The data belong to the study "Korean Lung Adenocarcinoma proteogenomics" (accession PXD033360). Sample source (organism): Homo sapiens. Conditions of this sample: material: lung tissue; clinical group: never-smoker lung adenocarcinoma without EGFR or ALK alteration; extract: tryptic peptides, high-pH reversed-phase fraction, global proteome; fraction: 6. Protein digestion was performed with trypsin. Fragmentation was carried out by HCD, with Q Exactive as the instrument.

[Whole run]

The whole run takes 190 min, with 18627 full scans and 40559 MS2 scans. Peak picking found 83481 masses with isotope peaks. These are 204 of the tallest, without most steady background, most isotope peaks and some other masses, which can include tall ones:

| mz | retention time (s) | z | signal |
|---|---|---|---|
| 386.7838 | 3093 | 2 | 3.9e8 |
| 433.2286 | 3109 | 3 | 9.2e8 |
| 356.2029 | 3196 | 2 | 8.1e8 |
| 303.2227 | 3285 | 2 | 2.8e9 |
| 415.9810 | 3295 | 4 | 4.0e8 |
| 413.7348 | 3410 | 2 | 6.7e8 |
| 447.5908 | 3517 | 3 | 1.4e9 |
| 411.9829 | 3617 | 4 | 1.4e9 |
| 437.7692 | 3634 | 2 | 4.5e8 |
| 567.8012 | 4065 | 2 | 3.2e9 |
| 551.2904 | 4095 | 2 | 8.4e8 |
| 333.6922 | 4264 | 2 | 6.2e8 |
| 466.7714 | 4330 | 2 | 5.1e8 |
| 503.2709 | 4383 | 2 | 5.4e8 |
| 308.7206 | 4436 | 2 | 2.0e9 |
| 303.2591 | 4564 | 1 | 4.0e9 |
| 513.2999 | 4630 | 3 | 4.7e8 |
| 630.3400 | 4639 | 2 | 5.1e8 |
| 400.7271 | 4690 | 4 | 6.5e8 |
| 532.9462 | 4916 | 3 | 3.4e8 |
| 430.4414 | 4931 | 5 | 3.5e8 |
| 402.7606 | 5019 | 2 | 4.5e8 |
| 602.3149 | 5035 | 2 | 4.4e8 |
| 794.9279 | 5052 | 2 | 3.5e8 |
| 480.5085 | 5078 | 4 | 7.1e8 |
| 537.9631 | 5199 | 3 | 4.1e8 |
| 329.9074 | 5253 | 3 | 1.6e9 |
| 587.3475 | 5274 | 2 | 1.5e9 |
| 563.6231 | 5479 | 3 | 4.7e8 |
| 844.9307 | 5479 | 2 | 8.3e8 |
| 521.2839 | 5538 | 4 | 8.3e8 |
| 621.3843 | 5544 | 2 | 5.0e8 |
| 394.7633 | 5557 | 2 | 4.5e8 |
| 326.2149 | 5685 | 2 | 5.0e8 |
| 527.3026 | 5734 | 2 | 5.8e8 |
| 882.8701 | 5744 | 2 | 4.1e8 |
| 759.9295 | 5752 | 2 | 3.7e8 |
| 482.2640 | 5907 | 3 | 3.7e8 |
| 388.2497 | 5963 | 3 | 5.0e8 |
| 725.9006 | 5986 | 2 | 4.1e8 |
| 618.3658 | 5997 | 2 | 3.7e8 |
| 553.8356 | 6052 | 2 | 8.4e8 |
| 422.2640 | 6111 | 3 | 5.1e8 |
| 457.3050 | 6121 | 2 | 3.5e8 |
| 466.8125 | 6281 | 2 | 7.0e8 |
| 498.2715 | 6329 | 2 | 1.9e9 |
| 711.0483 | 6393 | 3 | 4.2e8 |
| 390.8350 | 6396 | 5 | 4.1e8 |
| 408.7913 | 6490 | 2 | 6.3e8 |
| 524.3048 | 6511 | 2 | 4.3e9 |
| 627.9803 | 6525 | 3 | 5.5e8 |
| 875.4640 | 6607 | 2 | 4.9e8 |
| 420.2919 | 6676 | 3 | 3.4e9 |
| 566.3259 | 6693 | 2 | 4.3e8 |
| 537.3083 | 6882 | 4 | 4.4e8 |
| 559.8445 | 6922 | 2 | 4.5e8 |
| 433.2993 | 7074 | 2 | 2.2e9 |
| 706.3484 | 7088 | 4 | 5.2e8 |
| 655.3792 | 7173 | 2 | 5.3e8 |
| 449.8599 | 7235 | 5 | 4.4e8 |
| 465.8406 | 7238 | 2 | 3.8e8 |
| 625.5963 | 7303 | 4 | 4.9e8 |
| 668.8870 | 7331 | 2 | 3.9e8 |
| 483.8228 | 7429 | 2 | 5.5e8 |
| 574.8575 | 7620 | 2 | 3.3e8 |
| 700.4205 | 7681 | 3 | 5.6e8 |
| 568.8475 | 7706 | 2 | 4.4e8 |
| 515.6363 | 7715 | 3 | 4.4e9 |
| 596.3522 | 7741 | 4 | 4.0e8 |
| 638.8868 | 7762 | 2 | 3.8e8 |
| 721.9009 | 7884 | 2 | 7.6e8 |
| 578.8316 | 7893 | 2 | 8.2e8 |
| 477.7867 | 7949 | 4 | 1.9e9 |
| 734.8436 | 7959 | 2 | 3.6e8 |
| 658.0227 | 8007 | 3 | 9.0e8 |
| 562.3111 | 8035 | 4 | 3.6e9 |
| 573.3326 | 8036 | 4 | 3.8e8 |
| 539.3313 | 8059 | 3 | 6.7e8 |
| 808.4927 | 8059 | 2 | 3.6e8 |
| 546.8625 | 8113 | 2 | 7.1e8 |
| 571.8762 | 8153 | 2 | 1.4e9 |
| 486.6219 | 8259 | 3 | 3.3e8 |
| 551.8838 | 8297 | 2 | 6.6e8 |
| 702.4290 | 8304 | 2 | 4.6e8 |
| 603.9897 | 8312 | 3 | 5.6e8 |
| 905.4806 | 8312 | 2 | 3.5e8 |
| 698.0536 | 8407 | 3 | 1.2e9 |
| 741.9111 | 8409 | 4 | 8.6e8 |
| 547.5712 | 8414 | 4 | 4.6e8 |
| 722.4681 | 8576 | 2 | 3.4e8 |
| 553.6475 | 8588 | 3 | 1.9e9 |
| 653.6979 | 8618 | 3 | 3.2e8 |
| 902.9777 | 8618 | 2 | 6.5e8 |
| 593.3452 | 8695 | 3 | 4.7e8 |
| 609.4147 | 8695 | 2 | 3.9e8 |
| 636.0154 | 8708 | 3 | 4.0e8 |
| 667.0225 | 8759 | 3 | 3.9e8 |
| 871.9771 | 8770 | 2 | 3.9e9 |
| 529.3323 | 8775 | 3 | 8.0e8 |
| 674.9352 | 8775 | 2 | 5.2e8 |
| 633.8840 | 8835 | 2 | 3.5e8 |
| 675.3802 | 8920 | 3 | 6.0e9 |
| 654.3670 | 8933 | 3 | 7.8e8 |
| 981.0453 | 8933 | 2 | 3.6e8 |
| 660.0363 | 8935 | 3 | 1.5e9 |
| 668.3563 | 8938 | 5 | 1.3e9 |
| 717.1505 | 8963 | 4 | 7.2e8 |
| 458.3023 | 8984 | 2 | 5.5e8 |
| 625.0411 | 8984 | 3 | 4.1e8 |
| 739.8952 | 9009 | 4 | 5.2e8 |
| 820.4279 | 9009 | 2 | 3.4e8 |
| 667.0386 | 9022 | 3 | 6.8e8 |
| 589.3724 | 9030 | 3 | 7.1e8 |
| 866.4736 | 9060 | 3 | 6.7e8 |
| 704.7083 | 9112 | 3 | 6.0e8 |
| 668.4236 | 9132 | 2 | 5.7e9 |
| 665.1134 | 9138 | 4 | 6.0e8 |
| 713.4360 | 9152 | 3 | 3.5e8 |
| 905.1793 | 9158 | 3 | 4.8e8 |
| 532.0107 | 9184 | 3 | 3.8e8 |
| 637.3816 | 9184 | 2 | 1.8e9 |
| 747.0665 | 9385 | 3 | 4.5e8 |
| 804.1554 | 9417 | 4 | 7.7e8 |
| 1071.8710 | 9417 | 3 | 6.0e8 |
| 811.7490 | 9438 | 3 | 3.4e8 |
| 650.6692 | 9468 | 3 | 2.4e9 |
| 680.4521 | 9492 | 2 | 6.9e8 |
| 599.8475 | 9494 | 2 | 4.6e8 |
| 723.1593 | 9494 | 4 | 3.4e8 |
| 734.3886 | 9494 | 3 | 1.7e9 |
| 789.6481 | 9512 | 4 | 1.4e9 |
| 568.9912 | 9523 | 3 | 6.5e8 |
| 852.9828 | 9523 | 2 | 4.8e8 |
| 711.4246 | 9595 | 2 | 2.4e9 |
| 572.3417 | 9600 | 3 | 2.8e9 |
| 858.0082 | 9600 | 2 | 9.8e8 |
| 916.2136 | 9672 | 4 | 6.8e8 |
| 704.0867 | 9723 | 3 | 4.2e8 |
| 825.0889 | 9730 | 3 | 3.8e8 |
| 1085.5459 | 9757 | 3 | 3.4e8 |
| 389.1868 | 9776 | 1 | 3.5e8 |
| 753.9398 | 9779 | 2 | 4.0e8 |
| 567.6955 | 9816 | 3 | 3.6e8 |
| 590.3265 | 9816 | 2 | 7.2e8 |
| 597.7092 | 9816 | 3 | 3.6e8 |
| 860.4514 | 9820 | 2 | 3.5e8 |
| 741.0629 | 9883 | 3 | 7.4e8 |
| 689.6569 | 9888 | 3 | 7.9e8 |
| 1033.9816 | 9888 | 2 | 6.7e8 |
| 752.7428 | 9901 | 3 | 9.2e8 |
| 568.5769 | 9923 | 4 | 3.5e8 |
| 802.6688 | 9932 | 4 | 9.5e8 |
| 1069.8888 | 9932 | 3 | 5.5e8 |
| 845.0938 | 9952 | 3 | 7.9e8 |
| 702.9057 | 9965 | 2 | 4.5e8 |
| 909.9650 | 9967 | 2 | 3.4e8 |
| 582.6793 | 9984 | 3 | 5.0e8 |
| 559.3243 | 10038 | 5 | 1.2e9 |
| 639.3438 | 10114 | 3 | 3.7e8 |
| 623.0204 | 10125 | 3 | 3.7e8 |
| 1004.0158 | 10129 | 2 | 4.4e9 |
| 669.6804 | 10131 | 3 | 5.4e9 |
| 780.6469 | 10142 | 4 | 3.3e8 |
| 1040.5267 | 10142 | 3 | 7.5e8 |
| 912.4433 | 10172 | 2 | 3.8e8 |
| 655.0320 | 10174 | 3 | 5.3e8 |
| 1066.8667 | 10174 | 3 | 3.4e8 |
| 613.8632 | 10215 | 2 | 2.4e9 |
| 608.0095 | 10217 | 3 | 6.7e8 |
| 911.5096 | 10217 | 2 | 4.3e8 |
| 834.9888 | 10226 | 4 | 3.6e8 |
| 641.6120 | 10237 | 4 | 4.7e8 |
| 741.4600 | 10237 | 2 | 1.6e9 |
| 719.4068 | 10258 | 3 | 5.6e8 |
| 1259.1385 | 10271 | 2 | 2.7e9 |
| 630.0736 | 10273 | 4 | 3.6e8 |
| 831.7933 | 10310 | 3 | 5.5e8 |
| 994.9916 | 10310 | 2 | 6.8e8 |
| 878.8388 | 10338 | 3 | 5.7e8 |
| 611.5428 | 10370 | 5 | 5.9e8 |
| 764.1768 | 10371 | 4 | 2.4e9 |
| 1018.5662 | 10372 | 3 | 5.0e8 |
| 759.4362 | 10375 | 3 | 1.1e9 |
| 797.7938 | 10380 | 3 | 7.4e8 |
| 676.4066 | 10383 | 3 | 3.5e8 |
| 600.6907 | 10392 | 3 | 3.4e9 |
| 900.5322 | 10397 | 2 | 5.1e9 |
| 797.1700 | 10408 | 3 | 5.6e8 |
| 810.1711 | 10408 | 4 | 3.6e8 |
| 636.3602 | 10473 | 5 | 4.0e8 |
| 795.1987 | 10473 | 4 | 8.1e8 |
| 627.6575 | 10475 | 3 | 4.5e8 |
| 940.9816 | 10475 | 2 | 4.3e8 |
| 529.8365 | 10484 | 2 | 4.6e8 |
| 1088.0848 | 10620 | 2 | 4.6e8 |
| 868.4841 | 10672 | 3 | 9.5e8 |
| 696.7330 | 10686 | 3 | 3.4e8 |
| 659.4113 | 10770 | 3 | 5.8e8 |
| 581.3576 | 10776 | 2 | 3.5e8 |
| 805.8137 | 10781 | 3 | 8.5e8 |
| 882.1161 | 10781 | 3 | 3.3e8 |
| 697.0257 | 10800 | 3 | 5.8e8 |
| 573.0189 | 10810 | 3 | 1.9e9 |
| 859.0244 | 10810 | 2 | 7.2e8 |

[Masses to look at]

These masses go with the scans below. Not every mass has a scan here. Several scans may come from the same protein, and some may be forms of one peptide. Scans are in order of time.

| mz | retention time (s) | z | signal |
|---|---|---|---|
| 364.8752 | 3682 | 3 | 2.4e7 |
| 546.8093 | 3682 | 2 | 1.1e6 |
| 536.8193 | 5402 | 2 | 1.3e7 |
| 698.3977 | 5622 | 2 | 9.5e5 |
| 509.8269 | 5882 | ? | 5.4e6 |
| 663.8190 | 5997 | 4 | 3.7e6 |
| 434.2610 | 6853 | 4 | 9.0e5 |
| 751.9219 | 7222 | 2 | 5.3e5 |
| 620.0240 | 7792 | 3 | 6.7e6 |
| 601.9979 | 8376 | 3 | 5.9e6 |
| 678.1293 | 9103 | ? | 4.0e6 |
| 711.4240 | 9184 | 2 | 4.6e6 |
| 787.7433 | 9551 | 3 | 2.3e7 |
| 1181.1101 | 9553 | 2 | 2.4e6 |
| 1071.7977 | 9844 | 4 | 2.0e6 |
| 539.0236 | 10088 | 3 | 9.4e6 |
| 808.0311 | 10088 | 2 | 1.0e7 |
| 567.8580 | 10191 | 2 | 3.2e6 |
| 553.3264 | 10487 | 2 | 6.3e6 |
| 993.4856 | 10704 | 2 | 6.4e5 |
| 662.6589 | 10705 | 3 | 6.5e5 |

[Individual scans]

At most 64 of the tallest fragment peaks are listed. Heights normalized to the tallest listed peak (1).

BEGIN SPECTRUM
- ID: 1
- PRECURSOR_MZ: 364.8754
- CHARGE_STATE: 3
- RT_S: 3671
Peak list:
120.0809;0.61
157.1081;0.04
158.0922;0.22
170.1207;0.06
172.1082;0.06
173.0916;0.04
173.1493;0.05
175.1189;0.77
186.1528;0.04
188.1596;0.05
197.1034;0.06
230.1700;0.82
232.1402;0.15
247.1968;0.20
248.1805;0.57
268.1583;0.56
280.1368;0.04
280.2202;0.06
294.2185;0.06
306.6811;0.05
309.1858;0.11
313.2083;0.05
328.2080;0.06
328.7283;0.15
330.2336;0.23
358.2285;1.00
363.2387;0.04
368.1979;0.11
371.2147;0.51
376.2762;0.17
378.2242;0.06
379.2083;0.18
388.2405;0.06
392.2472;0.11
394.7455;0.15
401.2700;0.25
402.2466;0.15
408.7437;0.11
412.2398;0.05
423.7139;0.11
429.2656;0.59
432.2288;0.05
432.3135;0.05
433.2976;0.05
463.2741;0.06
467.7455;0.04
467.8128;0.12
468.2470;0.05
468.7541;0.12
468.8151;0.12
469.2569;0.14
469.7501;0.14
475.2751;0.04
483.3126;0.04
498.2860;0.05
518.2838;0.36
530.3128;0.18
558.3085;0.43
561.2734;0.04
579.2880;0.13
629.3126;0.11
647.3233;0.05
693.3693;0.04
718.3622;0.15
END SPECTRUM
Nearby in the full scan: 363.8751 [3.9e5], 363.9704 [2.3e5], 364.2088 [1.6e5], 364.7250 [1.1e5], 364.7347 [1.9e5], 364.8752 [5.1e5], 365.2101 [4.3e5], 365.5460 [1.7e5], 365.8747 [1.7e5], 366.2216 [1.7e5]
Plausible peptides:
* (tmt)-QAEFGRR | high
Source protein: S-adenosylhomocysteine hydrolase-like protein 1 (AHCYL1, O43865) (or a close relative)
Explained peaks: 358.23 = b1 | 230.17 = tag ion | 175.12 = y1 | 120.08 = imm. F | 429.27 = b2 | 268.16 = y4++ | 371.21 = y3-NH3 | 558.31 = b3 | 518.28 = y4-NH3 | 401.27 = a2 | 330.23 = a1 | 158.09 = y1-NH3 | 530.31 = a3 | 718.36 = y6-NH3 | 368.20 = y6++ | 388.24 = y3 | 647.32 = y5-NH3 | 412.24 = b2-NH3 | 313.21 = y2-H2O | 157.11 = y1-H2O

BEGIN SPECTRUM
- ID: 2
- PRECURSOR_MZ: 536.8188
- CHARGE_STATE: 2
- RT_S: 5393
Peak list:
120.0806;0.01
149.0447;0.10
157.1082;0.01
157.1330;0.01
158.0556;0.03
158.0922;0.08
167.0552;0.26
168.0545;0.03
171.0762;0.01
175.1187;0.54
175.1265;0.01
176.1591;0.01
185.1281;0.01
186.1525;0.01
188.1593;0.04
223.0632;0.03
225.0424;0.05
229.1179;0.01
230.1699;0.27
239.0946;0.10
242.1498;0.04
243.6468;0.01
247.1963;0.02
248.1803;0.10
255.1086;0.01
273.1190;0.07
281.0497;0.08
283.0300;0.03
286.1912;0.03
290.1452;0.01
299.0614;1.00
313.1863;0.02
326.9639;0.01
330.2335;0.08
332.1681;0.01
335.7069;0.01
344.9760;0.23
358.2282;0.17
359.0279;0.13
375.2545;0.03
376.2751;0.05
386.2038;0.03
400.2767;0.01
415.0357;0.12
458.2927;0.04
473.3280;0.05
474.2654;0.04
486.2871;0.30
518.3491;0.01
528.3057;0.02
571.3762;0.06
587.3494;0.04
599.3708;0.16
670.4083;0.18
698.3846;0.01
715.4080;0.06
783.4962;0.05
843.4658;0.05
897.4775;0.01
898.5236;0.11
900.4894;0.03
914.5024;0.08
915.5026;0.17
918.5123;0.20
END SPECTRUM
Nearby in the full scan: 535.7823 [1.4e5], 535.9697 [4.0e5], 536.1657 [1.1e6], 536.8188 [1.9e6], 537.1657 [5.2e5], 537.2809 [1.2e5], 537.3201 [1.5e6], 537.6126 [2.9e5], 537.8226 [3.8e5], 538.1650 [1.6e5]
Plausible peptides:
* (tmt)-QQIALDR | very high
Source protein: UBX domain-containing protein 4 (UBXN4, Q92575)
Explained peaks: 175.12 = y1 | 486.29 = b2 | 230.17 = tag ion | 670.41 = b4 | 358.23 = b1 | 599.37 = b3 | 898.52 = b6 | 158.09 = y1-NH3 | 330.23 = a1 | 273.12 = y2-NH3 | 571.38 = a3 | 715.41 = y6 | 783.50 = b5 | 474.27 = y4 | 587.35 = y5 | 458.29 = a2 | 386.20 = y3-NH3 | 313.19 = internal-QIA | 528.31 = p-NH3++ | 290.15 = y2 | 157.11 = y1-H2O | 698.38 = y6-NH3

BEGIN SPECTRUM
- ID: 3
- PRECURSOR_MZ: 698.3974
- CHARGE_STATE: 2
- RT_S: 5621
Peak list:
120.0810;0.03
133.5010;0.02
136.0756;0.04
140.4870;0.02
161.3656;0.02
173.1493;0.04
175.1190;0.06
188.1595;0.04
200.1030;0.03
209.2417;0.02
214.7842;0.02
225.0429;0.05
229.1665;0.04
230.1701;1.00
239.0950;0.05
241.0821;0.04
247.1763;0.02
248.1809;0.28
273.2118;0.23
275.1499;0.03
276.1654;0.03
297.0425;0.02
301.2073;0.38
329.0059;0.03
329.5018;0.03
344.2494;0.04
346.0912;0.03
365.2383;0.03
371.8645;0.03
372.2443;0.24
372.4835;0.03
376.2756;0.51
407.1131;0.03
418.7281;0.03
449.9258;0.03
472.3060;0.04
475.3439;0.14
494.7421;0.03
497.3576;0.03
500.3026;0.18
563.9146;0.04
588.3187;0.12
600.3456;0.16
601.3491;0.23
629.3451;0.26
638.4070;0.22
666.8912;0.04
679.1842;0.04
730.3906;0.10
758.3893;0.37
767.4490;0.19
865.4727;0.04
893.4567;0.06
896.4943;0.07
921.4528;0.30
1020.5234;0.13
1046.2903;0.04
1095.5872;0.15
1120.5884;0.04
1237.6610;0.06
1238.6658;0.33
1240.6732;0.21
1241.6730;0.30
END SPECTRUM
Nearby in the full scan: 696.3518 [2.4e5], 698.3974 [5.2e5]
Plausible peptides:
* (tmt)-AAQEEYVK(tmt) | very high
Source protein: Fructose-bisphosphate aldolase A (ALDOA, P04075)
Explained peaks: 230.17 = tag ion | 376.28 = y1 | 301.21 = b1 | 758.39 = b5 | 921.45 = b6 | 629.35 = b4 | 372.24 = b2 | 273.21 = a1 | 601.35 = a4 | 638.41 = y3 | 767.45 = y4 | 500.30 = b3 | 1095.59 = y7 | 475.34 = y2 | 1020.52 = b7 | 730.39 = a5 | 896.49 = y5 | 893.46 = a6 | 472.31 = a3 | 136.08 = imm. Y | 344.25 = a2 | 200.10 = internal-AQ

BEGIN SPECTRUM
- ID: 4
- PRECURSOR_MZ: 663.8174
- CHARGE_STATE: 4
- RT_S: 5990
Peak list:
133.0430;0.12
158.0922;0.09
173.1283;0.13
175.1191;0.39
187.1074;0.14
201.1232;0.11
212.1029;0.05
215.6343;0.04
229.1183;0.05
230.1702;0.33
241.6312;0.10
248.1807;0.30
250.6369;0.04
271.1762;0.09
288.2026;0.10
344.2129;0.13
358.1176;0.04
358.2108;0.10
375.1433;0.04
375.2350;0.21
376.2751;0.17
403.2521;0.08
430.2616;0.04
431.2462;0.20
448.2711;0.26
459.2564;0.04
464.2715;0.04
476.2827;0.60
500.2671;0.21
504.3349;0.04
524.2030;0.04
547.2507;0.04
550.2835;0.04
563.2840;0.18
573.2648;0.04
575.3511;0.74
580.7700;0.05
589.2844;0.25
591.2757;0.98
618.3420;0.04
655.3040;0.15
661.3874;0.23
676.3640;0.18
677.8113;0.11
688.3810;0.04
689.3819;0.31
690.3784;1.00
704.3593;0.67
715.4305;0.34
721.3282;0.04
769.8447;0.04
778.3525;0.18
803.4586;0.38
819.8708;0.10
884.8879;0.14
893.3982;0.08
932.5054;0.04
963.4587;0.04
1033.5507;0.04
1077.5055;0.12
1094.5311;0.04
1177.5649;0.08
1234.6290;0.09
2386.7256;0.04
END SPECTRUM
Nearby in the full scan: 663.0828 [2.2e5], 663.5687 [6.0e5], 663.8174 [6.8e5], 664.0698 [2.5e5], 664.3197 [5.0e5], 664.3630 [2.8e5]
Plausible peptides:
* (tmt)-NSC(cam)IVC(cam)NM(ox)GHSNTEIDVTSLR | very high
Source protein: S-adenosylhomocysteine hydrolase-like protein 1 (AHCYL1, O43865)
Explained peaks: 690.38 = y6 | 591.28 = b3 | 575.35 = y5 | 704.36 = b4 | 476.28 = y4 | 175.12 = y1 | 803.46 = y7 | 230.17 = tag ion | 375.24 = y3 | 431.25 = b2 | 563.28 = a3 | 676.36 = a4 | 344.21 = b1 | 173.13 = internal-VT-CO | 1077.51 = b7 | 133.04 = imm. C(cam) | 201.12 = internal-VT | 288.20 = y2 | 358.21 = y3-NH3 | 158.09 = y1-NH3 | 1234.63 = y11 | 271.18 = y2-NH3 | 403.25 = a2 | 229.12 = internal-ID | 932.51 = y8 | 573.26 = b3-H2O | 1033.55 = y9 | 459.26 = y4-NH3 | 963.46 = b6

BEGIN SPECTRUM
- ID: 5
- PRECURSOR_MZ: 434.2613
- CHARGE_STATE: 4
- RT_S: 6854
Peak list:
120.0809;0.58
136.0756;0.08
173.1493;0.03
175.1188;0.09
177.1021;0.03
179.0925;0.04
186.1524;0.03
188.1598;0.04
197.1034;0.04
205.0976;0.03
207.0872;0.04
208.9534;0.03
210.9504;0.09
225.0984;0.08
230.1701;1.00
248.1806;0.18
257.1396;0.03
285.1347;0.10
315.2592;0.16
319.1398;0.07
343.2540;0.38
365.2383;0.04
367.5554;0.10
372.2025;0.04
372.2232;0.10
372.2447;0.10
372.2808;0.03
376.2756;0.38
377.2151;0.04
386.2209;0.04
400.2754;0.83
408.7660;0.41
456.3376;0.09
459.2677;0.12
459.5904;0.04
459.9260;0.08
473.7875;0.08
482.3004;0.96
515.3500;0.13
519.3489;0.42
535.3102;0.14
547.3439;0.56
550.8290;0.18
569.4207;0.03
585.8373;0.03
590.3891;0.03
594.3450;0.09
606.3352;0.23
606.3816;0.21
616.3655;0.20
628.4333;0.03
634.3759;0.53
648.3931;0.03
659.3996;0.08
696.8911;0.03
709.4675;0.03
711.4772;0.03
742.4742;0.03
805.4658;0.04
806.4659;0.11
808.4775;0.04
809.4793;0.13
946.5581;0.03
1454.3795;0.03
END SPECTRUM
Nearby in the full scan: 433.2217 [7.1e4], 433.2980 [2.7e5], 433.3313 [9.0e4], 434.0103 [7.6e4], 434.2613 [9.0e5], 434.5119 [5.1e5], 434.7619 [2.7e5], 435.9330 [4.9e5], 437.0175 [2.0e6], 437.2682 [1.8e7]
Plausible peptides:
* (tmt)-LGFSHFGNIRK(tmt) | very high
Source protein: Liprin-beta-2 (PPFIBP2, Q8ND30)
Explained peaks: 230.17 = tag ion | 482.30 = y6++ | 400.28 = b2 | 120.08 = imm. F | 547.34 = b3 | 634.38 = b4 | 519.35 = a3 | 408.77 = y5++ | 343.25 = b1 | 376.28 = y1 | 606.38 = a4 | 616.37 = b4-H2O | 550.83 = y7++ | 315.26 = a1 | 515.35 = y2-NH3 | 367.56 = y7+++ | 285.13 = internal-HF | 594.35 = y8++ | 473.79 = y6-NH3++ | 225.10 = internal-SH | 319.14 = internal-FGN | 386.22 = b5++ | 197.10 = internal-SH-CO | 377.22 = b5-H2O++ | 207.09 = internal-SH-H2O | 177.10 = internal-GF-CO | 946.56 = y6-NH3 | 257.14 = internal-HF-CO | 205.10 = internal-GF | 372.28 = a2 | 585.84 = y8-NH3++ | 742.47 = y4-NH3 | 628.43 = y3-NH3

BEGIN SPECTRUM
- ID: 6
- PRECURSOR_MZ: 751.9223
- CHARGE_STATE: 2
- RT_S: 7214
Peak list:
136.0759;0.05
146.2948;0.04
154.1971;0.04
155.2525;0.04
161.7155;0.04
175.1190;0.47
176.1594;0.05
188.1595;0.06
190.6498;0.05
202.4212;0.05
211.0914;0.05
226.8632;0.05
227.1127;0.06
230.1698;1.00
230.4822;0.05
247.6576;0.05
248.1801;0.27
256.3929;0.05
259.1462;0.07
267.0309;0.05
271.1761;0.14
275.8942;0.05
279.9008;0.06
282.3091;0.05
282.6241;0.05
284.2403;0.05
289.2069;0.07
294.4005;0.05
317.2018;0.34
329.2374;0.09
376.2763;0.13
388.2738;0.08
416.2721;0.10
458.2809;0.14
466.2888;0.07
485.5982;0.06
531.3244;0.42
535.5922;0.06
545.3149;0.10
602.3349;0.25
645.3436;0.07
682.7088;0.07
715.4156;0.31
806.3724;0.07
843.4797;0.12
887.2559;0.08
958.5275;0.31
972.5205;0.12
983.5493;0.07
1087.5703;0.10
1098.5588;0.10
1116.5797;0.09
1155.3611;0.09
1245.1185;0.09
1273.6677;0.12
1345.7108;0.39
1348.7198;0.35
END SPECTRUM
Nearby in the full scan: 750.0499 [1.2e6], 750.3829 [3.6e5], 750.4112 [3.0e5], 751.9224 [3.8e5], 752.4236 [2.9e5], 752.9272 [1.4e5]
Plausible peptides:
* (tmt)-SVEGLQEGSVLR | very high
Source protein: Clustered mitochondria protein homolog (CLUH, O75153)
Explained peaks: 230.17 = tag ion | 175.12 = y1 | 531.32 = y5 | 317.20 = b1 | 958.53 = y9 | 715.42 = b5 | 602.33 = b4 | 271.18 = y2-NH3 | 843.48 = b6 | 972.52 = b7 | 1087.57 = y10 | 1098.56 = b9-H2O | 416.27 = b2 | 545.31 = b3 | 1116.58 = b9 | 388.27 = a2 | 289.21 = a1

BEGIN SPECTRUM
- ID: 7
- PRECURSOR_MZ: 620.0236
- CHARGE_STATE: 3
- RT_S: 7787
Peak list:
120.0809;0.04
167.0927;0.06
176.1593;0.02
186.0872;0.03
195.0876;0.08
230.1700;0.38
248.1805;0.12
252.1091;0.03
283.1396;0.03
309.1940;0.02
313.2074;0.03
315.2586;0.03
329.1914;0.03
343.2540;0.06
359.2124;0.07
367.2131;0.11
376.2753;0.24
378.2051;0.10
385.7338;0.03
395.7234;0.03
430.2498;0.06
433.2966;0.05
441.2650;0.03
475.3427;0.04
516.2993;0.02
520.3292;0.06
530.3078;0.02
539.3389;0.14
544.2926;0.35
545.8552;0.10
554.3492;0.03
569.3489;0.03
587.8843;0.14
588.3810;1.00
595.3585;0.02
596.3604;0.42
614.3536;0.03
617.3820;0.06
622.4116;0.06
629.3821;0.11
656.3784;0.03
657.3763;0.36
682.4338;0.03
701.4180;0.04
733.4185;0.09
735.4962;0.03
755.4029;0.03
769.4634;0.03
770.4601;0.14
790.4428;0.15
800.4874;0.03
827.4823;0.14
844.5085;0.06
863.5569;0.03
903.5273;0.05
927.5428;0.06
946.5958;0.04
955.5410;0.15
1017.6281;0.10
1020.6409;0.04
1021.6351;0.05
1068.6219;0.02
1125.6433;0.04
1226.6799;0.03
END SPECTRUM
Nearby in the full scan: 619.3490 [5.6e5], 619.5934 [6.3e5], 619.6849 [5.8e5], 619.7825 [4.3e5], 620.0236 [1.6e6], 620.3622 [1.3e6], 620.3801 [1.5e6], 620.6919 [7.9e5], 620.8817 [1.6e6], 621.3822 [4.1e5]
Plausible peptides:
* (tmt)-EANILGQIGHGYK(tmt) | very high
Source protein: Short/branched chain specific acyl-CoA dehydrogenase, mitochondrial (ACADSB, P45954)
Explained peaks: 596.36 = y3 | 230.17 = tag ion | 657.38 = b4 | 544.29 = b3 | 376.28 = y1 | 955.54 = b7 | 790.44 = y5 | 770.46 = b5 | 827.48 = b6 | 539.34 = y2 | 367.21 = y4++ | 629.38 = a4 | 733.42 = y4 | 195.09 = internal-GH | 359.21 = b1 | 430.25 = b2 | 167.09 = internal-GH-CO | 927.54 = a7 | 903.53 = y6 | 1125.64 = b9 | 186.09 = internal-AN | 614.35 = p-NH3+++ | 395.72 = y5++ | 252.11 = internal-GHG | 1068.62 = b8 | 516.30 = y7++

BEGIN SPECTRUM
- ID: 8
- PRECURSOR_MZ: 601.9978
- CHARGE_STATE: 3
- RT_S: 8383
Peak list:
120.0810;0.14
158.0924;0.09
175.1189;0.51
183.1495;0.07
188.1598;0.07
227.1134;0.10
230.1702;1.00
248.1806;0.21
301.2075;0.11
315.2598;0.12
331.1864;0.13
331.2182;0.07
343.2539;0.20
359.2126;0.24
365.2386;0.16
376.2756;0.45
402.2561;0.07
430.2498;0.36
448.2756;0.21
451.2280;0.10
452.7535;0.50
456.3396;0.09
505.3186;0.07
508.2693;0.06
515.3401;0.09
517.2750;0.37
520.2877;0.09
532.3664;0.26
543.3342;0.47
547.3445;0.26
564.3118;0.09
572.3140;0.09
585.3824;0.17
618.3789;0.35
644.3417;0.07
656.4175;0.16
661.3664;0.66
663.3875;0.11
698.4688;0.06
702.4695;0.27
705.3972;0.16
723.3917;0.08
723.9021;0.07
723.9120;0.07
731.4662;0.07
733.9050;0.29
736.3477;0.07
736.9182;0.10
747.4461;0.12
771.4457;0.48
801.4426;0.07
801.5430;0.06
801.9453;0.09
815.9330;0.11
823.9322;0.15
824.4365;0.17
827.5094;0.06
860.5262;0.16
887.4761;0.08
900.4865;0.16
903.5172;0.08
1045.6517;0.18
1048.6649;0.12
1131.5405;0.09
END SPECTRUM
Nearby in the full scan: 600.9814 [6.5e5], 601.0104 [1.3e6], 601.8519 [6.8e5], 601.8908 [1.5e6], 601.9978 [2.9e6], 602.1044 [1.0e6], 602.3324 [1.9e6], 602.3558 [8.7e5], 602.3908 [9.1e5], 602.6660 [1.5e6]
Plausible peptides:
* (tmt)-EALLDESRPLFER | very high
Source protein: Deoxyhypusine hydroxylase (DOHH, Q9BU89)
Explained peaks: 230.17 = tag ion | 661.37 = y5 | 175.12 = y1 | 452.75 = y7++ | 771.45 = b5 | 543.33 = b3 | 517.28 = y8++ | 430.25 = b2 | 359.21 = b1 | 656.42 = b4 | 900.49 = b6 | 120.08 = imm. F | 331.19 = y5++ | 451.23 = y3 | 572.31 = b8++ | 1131.54 = y9-NH3 | 158.09 = y1-NH3 | 515.34 = a3 | 564.31 = y4 | 723.39 = y12++ | 887.48 = y7-NH3 | 644.34 = y5-NH3 | 331.22 = a1 | 402.26 = a2 | 508.27 = y8-H2O++

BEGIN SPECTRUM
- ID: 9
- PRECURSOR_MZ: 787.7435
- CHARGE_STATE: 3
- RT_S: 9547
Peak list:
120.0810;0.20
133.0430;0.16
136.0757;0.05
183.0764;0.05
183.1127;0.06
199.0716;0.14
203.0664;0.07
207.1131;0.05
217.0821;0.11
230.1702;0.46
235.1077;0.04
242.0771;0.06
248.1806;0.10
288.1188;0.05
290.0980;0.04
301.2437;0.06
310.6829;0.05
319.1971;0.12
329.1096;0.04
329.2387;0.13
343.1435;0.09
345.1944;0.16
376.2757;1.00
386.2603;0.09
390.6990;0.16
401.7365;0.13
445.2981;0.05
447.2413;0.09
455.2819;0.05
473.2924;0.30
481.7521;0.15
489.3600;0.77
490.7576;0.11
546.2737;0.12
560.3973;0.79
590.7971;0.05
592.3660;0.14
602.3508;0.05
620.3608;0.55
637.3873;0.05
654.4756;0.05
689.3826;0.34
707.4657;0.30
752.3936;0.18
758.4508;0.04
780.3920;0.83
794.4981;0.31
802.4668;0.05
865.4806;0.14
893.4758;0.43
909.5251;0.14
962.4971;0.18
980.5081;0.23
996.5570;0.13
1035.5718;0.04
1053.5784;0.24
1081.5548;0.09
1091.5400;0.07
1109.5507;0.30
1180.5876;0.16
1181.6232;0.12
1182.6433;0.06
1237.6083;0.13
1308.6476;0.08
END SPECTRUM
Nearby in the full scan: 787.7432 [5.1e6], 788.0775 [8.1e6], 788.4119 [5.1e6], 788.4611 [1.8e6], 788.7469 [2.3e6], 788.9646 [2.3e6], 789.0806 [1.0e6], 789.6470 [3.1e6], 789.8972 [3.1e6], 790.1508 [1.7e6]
Plausible peptides:
* (tmt)-VGSFC(cam)LSEAGAGSDSFALK(tmt) | very high
Source protein: Short/branched chain specific acyl-CoA dehydrogenase, mitochondrial (ACADSB, P45954)
Explained peaks: 376.28 = y1 | 780.39 = b5 | 560.40 = y3 | 489.36 = y2 | 620.36 = b4 | 230.17 = tag ion | 893.48 = b6 | 794.50 = y5 | 1109.55 = b8 | 473.29 = b3 | 707.47 = y4 | 1053.58 = y8 | 980.51 = b7 | 120.08 = imm. F | 752.39 = a5 | 962.50 = b7-H2O | 133.04 = imm. C(cam) | 1180.59 = b9 | 865.48 = a6 | 592.37 = a4 | 199.07 = internal-SE-H2O | 909.53 = y6 | 329.24 = b1 | 996.56 = y7 | 1237.61 = b10 | 217.08 = internal-SE | 386.26 = b2 | 1081.55 = a8 | 1308.65 = b11 | 203.07 = internal-SD | 1091.54 = b8-H2O | 301.24 = a1 | 455.28 = b3-H2O | 207.11 = internal-SF-CO | 602.35 = b4-H2O | 445.30 = a3 | 288.12 = internal-SEA | 1035.57 = y8-H2O | 235.11 = internal-SF | 290.10 = internal-SDS

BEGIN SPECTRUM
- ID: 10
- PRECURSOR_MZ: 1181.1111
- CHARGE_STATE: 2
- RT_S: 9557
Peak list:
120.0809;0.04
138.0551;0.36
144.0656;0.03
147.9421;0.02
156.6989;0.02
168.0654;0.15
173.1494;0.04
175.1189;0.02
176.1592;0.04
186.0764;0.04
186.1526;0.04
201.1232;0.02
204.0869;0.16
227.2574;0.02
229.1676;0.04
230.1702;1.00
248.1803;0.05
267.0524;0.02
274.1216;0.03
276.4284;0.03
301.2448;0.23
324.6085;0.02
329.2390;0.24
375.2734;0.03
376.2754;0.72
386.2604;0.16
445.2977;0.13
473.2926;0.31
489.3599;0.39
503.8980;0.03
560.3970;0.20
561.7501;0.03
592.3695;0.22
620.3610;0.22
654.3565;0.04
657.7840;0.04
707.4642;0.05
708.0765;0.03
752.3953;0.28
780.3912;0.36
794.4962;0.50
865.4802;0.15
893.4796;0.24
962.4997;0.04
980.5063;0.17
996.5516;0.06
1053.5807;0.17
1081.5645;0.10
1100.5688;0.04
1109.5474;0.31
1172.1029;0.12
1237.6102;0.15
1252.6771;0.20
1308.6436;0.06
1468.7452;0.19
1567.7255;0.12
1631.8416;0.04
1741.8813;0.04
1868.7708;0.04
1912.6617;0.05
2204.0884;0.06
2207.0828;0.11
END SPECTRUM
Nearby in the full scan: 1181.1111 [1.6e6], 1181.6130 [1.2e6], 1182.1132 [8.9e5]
Same neutral mass as scan 9, at another charge and at about the same time. Recurring here: that scan's b11, y1, y2, y3, y4, y5, y7 and y8.
Plausible peptides:
* (tmt)-VGSFC(cam)LSEAGAGSDSFALK(tmt) | very high
Source protein: Short/branched chain specific acyl-CoA dehydrogenase, mitochondrial (ACADSB, P45954)
Explained peaks: 230.17 = tag ion | 376.28 = y1 | 794.50 = y5 | 489.36 = y2 | 780.39 = b5 | 473.29 = b3 | 1109.55 = b8 | 752.40 = a5 | 329.24 = b1 | 893.48 = b6 | 301.24 = a1 | 592.37 = a4 | 620.36 = b4 | 1252.68 = y11 | 560.40 = y3 | 1468.75 = y13 | 980.51 = b7 | 1053.58 = y8 | 386.26 = b2 | 865.48 = a6 | 1237.61 = b10 | 445.30 = a3 | 1567.73 = b14 | 1172.10 = p-H2O++ | 996.55 = y7 | 1308.64 = b11 | 707.46 = y4 | 962.50 = b7-H2O | 120.08 = imm. F | 274.12 = internal-C(cam)L | 201.12 = internal-LS

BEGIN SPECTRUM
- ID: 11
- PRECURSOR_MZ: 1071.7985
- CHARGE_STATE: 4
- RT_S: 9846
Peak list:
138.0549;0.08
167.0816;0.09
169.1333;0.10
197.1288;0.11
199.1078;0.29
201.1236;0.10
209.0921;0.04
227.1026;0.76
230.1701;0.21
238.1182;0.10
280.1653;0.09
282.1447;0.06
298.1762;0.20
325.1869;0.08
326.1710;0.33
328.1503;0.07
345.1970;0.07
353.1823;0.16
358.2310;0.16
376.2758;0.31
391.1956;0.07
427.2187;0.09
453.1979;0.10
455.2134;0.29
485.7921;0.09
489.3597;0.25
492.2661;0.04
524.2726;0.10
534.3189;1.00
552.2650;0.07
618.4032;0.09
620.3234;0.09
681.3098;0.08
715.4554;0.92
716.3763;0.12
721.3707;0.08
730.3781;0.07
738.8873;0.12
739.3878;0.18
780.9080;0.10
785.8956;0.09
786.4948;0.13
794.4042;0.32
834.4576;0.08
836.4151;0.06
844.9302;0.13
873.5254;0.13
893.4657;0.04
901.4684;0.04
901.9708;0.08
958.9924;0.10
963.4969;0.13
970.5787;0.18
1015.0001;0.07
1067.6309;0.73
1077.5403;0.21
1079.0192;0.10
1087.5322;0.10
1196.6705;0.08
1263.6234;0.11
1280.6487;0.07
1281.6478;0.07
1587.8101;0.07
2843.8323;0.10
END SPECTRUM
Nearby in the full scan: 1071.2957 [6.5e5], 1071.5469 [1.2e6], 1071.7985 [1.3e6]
Plausible peptides:
* (tmt)-DFQTLENWM(ox)LQTLNEEPVTPEPEVEPPSAPELK(tmt) selected as M+2 | low
* (tmt)-DFQTLENWMLQTLNEEP(ox)VTPEPEVEPPSAPELK(tmt) selected as M+2 | very low
* (tmt)-DFQTLENWMLQTLNEEPVTP(ox)EPEVEPPSAPELK(tmt) selected as M+2 | very low
* (tmt)-DFQTLENWMLQTLNEEPVTPEP(ox)EVEPPSAPELK(tmt) selected as M+2 | very low
Too few site-determining ions to place the modification firmly.
Source protein: Thioredoxin domain-containing protein 5 (TXNDC5, Q8NBS9)
Explained peaks (best match): 534.32 = y8++ | 715.46 = y4 | 227.10 = internal-EP | 1067.63 = y8 | 326.17 = internal-EPV | 376.28 = y1 | 199.11 = internal-TP | 455.21 = internal-EEPV | 489.36 = y2 | 230.17 = tag ion | 1077.54 = b7 | 298.18 = internal-PVT | 970.58 = y7 | 358.23 = y4++ | 353.18 = internal-PPSA | 963.50 = b6 | 786.49 = y5 | 873.53 = y6 | 1263.62 = b8 | 197.13 = internal-PV | 453.20 = internal-PEPE | 169.13 = internal-PV-CO | 524.27 = internal-PVTPE | 201.12 = internal-VT | 618.40 = y3 | 620.32 = b3 | 427.22 = internal-EPVT | 485.79 = y7++ | 280.17 = internal-PVT-H2O | 834.46 = b5 | 681.31 = internal-PEPEVE | 1196.67 = y9 | 721.37 = b4 | 328.15 = internal-TPE | 345.20 = b1 | 1587.81 = b11-CH4SO | 552.27 = internal-PEPEV | 282.14 = internal-PPS | 209.09 = internal-EP-H2O | 492.27 = b2

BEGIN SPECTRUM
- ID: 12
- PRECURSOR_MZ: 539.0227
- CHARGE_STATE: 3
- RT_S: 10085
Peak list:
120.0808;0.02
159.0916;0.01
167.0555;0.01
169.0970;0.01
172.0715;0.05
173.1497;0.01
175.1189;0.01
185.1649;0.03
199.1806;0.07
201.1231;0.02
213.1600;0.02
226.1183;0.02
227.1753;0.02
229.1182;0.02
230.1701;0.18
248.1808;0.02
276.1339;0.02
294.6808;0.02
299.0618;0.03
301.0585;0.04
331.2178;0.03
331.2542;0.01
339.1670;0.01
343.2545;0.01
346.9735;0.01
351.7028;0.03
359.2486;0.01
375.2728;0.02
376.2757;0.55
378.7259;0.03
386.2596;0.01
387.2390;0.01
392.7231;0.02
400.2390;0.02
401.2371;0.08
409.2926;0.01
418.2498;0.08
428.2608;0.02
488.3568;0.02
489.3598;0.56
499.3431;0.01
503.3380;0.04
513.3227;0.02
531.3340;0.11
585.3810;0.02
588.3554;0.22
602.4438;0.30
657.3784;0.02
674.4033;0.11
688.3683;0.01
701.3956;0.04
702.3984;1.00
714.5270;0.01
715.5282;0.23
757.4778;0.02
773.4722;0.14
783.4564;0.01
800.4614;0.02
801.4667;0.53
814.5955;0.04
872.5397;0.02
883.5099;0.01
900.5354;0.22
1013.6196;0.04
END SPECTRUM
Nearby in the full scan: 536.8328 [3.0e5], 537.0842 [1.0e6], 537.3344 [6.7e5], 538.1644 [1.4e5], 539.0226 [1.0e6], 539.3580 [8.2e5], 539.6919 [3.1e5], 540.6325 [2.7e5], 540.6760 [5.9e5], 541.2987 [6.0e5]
Plausible peptides:
* (tmt)-TSLGNVVLLLK(tmt) | very high
Source protein: Pre-mRNA-splicing factor ATP-dependent RNA helicase DHX16 (DHX16, O60231)
Explained peaks: 702.40 = b5 | 489.36 = y2 | 376.28 = y1 | 801.47 = b6 | 602.44 = y3 | 715.53 = y4 | 900.54 = b7 | 588.36 = b4 | 230.17 = tag ion | 773.47 = a6 | 674.40 = a5 | 531.33 = b3 | 418.25 = b2 | 199.18 = internal-LL-CO | 172.07 = internal-GN | 814.60 = y5 | 1013.62 = b8 | 503.34 = a3 | 331.22 = b1 | 185.16 = internal-VL-CO | 201.12 = internal-SL | 213.16 = internal-VL | 227.18 = internal-LL | 400.24 = b2-H2O | 513.32 = b3-H2O | 872.54 = a7 | 359.25 = y1-NH3 | 783.46 = b6-H2O | 883.51 = b7-NH3

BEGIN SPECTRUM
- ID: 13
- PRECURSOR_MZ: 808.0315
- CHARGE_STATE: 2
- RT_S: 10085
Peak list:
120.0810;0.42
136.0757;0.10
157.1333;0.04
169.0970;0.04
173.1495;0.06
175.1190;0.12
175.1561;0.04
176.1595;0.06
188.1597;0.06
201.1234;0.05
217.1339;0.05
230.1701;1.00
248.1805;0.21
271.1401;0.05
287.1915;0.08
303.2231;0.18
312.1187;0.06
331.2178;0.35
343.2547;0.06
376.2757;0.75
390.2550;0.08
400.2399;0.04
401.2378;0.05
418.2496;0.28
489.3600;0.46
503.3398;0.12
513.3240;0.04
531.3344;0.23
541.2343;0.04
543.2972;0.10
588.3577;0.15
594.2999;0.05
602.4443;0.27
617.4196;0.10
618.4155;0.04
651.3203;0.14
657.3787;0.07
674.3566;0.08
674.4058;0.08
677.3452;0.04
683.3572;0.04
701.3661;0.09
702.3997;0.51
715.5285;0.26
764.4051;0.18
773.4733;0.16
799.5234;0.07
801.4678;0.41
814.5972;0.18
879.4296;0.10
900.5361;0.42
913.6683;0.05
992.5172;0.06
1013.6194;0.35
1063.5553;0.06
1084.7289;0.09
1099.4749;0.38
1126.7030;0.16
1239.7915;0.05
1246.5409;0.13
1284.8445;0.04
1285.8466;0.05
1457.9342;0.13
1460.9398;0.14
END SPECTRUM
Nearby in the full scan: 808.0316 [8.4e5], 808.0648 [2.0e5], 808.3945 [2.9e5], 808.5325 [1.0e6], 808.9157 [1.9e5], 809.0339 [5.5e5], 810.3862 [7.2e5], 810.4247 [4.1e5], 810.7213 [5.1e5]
Same neutral mass as scan 12, in a different charge state and at about the same time. Shared peaks include that scan's b6, b7, b8, y1, y2, y3, y4 and y5.
Plausible peptides:
* (tmt)-TSLGNVVLLLK(tmt) | very high
Source protein: Pre-mRNA-splicing factor ATP-dependent RNA helicase DHX16 (DHX16, O60231)
Explained peaks: 230.17 = tag ion | 376.28 = y1 | 702.40 = b5 | 489.36 = y2 | 900.54 = b7 | 801.47 = b6 | 331.22 = b1 | 1013.62 = b8 | 418.25 = b2 | 602.44 = y3 | 715.53 = y4 | 531.33 = b3 | 814.60 = y5 | 303.22 = a1 | 773.47 = a6 | 1126.70 = b9 | 588.36 = b4 | 503.34 = a3 | 1084.73 = y8 | 390.26 = a2 | 674.41 = a5 | 799.52 = p-NH3++ | 271.14 = internal-GNV | 201.12 = internal-SL | 1239.79 = b10 | 913.67 = y6 | 1285.85 = y10 isotope | 400.24 = b2-H2O | 513.32 = b3-H2O | 1284.84 = y10

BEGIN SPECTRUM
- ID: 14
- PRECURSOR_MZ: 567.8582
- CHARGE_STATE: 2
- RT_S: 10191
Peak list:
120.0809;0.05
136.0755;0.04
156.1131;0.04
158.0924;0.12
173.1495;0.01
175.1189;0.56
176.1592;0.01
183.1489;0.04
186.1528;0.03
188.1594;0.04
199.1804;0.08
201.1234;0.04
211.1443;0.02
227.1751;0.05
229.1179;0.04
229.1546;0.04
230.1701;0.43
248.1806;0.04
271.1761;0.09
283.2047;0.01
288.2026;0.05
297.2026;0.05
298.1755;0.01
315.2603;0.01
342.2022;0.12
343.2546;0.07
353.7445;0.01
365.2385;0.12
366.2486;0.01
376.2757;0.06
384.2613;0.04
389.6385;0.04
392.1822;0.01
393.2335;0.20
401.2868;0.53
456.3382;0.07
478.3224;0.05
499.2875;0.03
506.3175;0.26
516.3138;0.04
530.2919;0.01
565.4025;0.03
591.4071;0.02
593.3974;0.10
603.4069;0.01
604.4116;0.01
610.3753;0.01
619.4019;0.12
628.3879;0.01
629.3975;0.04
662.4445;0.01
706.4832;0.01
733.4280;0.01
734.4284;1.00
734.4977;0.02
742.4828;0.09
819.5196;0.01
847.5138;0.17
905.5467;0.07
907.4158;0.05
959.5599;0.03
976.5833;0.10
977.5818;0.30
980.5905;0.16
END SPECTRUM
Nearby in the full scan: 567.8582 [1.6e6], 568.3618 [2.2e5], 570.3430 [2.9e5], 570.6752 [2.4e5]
Plausible peptides:
* (tmt)-YILDLLR | high
* (tmt)-YLLDLLR | very low
The I/L forms fit the peaks equally well.
Source protein: Clustered mitochondria protein homolog (CLUH, O75153) (or a close relative)
Explained peaks (best match): 734.43 = b4 | 175.12 = y1 | 401.29 = y3 | 230.17 = tag ion | 506.32 = b2 | 393.23 = b1 | 847.51 = b5 | 342.20 = internal-ILD | 619.40 = b3 | 158.09 = y1-NH3 | 365.24 = a1 | 742.48 = y6 | 271.18 = y2-NH3 | 199.18 = internal-IL-CO | 227.18 = internal-IL | 288.20 = y2 | 478.32 = a2 | 136.08 = imm. Y | 516.31 = y4 | 229.12 = internal-LD | 201.12 = internal-LD-CO | 629.40 = y5 | 384.26 = y3-NH3 | 499.29 = y4-NH3 | 591.41 = a3 | 819.52 = a5

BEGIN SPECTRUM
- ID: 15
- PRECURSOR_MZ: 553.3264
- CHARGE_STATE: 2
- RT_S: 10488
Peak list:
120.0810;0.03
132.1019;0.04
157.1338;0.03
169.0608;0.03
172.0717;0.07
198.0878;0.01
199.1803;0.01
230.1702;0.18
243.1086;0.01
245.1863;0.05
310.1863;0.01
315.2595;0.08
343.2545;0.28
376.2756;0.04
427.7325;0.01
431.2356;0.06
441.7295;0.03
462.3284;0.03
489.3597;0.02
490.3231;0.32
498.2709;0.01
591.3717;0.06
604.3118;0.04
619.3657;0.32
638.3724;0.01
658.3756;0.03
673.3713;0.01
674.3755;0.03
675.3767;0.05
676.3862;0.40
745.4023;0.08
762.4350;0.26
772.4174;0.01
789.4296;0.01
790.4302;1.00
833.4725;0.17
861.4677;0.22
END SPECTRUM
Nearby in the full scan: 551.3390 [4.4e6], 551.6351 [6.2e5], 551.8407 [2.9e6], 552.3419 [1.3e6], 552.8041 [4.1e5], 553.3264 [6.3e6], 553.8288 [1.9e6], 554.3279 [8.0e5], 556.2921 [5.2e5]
Plausible peptides:
* (tmt)-LFEGNALL | very high
Source protein: Small ribosomal subunit protein uS4 (RPS9, P46781)
Explained peaks: 790.43 = b5 | 676.39 = b4 | 619.37 = b3 | 490.32 = b2 | 343.25 = b1 | 762.44 = a5 | 861.47 = b6 | 230.17 = tag ion | 833.47 = a6 | 315.26 = a1 | 172.07 = internal-GN | 591.37 = a3 | 245.19 = y2 | 132.10 = y1 | 658.38 = b4-H2O | 462.33 = a2 | 120.08 = imm. F | 772.42 = b5-H2O | 243.11 = internal-GNA

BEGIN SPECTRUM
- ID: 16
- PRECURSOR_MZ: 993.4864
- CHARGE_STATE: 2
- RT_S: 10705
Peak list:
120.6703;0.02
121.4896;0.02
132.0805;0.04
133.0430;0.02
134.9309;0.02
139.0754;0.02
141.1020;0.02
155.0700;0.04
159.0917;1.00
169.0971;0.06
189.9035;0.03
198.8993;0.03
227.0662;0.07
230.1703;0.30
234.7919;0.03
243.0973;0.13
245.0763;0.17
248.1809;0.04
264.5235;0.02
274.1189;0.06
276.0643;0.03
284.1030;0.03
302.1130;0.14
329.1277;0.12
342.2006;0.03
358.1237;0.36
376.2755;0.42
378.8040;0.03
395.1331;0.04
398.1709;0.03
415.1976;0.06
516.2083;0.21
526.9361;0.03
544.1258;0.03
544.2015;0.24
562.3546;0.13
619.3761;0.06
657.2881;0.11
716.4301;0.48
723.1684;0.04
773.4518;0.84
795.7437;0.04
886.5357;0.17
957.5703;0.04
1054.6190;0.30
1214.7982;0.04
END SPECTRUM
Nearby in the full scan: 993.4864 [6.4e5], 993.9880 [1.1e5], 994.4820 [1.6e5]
Plausible peptides:
* (ac)-AEDWLDC(cam)PALGPGWK(tmt) | very high
Source protein: Methyl-CpG-binding domain protein 1 (MBD1, Q9UIS9)
Explained peaks: 159.09 = imm. W | 773.45 = y5 | 716.43 = y4 | 376.28 = y1 | 358.12 = b3 | 1054.62 = y8 | 230.17 = tag ion | 544.20 = b4 | 516.21 = a4 | 245.08 = internal-ED | 886.54 = y6 | 302.11 = internal-DW | 243.10 = b2 | 562.35 = y2 | 329.13 = internal-C(cam)PA | 657.29 = b5 | 227.07 = internal-ED-H2O | 169.10 = internal-PA | 274.12 = internal-DW-CO | 619.38 = y3 | 415.20 = internal-DWL | 957.57 = y7 | 276.06 = internal-DC(cam) | 133.04 = imm. C(cam) | 141.10 = internal-PA-CO

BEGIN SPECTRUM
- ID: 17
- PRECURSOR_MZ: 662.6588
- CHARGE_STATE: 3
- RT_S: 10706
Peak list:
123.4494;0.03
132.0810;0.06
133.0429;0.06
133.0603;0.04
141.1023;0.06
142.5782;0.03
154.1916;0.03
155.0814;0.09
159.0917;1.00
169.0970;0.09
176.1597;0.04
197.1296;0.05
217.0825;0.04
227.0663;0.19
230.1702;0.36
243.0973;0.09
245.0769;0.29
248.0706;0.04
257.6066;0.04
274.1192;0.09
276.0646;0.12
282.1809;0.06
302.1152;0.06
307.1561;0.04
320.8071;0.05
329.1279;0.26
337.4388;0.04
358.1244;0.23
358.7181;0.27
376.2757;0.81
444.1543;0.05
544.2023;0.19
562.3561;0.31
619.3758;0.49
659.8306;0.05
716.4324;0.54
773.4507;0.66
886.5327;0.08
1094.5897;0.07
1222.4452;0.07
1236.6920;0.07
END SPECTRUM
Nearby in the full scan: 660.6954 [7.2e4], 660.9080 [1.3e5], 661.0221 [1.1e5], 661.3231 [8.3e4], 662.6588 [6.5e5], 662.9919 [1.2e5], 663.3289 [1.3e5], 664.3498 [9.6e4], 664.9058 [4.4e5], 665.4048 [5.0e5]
The same neutral mass as scan 16, in a different charge state and at about the same time. The peaks in common include scan 16's b3, b4, y1, y2, y3, y4, y5 and y6.
Plausible peptides:
* (ac)-AEDWLDC(cam)PALGPGWK(tmt) | very high
Source protein: Methyl-CpG-binding domain protein 1 (MBD1, Q9UIS9)
Explained peaks: 159.09 = imm. W | 376.28 = y1 | 773.45 = y5 | 716.43 = y4 | 619.38 = y3 | 230.17 = tag ion | 562.36 = y2 | 245.08 = internal-ED | 358.72 = y4++ | 329.13 = internal-C(cam)PA | 358.12 = b3 | 544.20 = b4 | 227.07 = internal-ED-H2O | 276.06 = internal-DC(cam) | 155.08 = internal-GP | 169.10 = internal-PA | 243.10 = b2 | 274.12 = internal-DW-CO | 886.53 = y6 | 302.12 = internal-DW | 141.10 = internal-PA-CO | 133.04 = imm. C(cam) | 282.18 = internal-PAL | 444.15 = internal-DC(cam)PA | 248.07 = internal-DC(cam)-CO | 217.08 = internal-ED-CO

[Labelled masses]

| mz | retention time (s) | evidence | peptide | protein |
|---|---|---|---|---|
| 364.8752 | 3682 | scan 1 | (tmt)-QAEFGRR | AHCYL1 (or a close relative) |
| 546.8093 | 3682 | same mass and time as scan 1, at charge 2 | (tmt)-QAEFGRR | AHCYL1 (or a close relative) |
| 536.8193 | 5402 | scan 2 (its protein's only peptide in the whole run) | (tmt)-QQIALDR | UBXN4 (rests on one peptide) |
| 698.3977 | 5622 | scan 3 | (tmt)-AAQEEYVK(tmt) | ALDOA |
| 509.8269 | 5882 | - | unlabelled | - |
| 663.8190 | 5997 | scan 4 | (tmt)-NSC(cam)IVC(cam)NM(ox)GHSNTEIDVTSLR | AHCYL1 |
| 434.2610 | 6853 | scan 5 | (tmt)-LGFSHFGNIRK(tmt) | PPFIBP2 |
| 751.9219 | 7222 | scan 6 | (tmt)-SVEGLQEGSVLR | CLUH |
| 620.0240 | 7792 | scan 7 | (tmt)-EANILGQIGHGYK(tmt) | ACADSB |
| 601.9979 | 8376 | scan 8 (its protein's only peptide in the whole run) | (tmt)-EALLDESRPLFER | DOHH (rests on one peptide) |
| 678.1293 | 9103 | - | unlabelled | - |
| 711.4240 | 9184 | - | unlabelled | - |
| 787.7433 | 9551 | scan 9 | (tmt)-VGSFC(cam)LSEAGAGSDSFALK(tmt) | ACADSB |
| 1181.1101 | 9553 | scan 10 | (tmt)-VGSFC(cam)LSEAGAGSDSFALK(tmt) | ACADSB |
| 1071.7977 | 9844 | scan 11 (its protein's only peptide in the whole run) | (tmt)-DFQTLENWM(ox)LQTLNEEPVTPEPEVEPPSAPELK(tmt) selected as M+2 (site uncertain) | TXNDC5 (rests on one peptide) |
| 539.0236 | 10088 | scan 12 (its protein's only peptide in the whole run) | (tmt)-TSLGNVVLLLK(tmt) | DHX16 (rests on one peptide) |
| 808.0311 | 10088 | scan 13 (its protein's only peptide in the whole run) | (tmt)-TSLGNVVLLLK(tmt) | DHX16 (rests on one peptide) |
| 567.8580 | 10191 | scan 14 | (tmt)-YILDLLR | CLUH (or a close relative) |
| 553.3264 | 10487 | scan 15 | (tmt)-LFEGNALL | RPS9 |
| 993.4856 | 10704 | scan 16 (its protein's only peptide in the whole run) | (ac)-AEDWLDC(cam)PALGPGWK(tmt) | MBD1 (rests on one peptide) |
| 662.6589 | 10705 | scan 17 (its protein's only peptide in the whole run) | (ac)-AEDWLDC(cam)PALGPGWK(tmt) | MBD1 (rests on one peptide) |

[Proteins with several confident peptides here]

- Scans 1 and 4: 2 peptides of S-adenosylhomocysteine hydrolase-like protein 1 (AHCYL1, O43865). These scans cover residues 112-118 and 390-410 of its 530 residues. 1 of the peptides could also come from a close relative.
- Scans 6 and 14: 2 peptides of Clustered mitochondria protein homolog (CLUH, O75153). These scans cover residues 106-117 and 562-568 of its 1309 residues. 1 of the peptides could also come from a close relative.
- Scans 7, 9 and 10: 2 peptides of Short/branched chain specific acyl-CoA dehydrogenase, mitochondrial (ACADSB, P45954). These scans cover residues 171-189 and 272-284 of its 432 residues.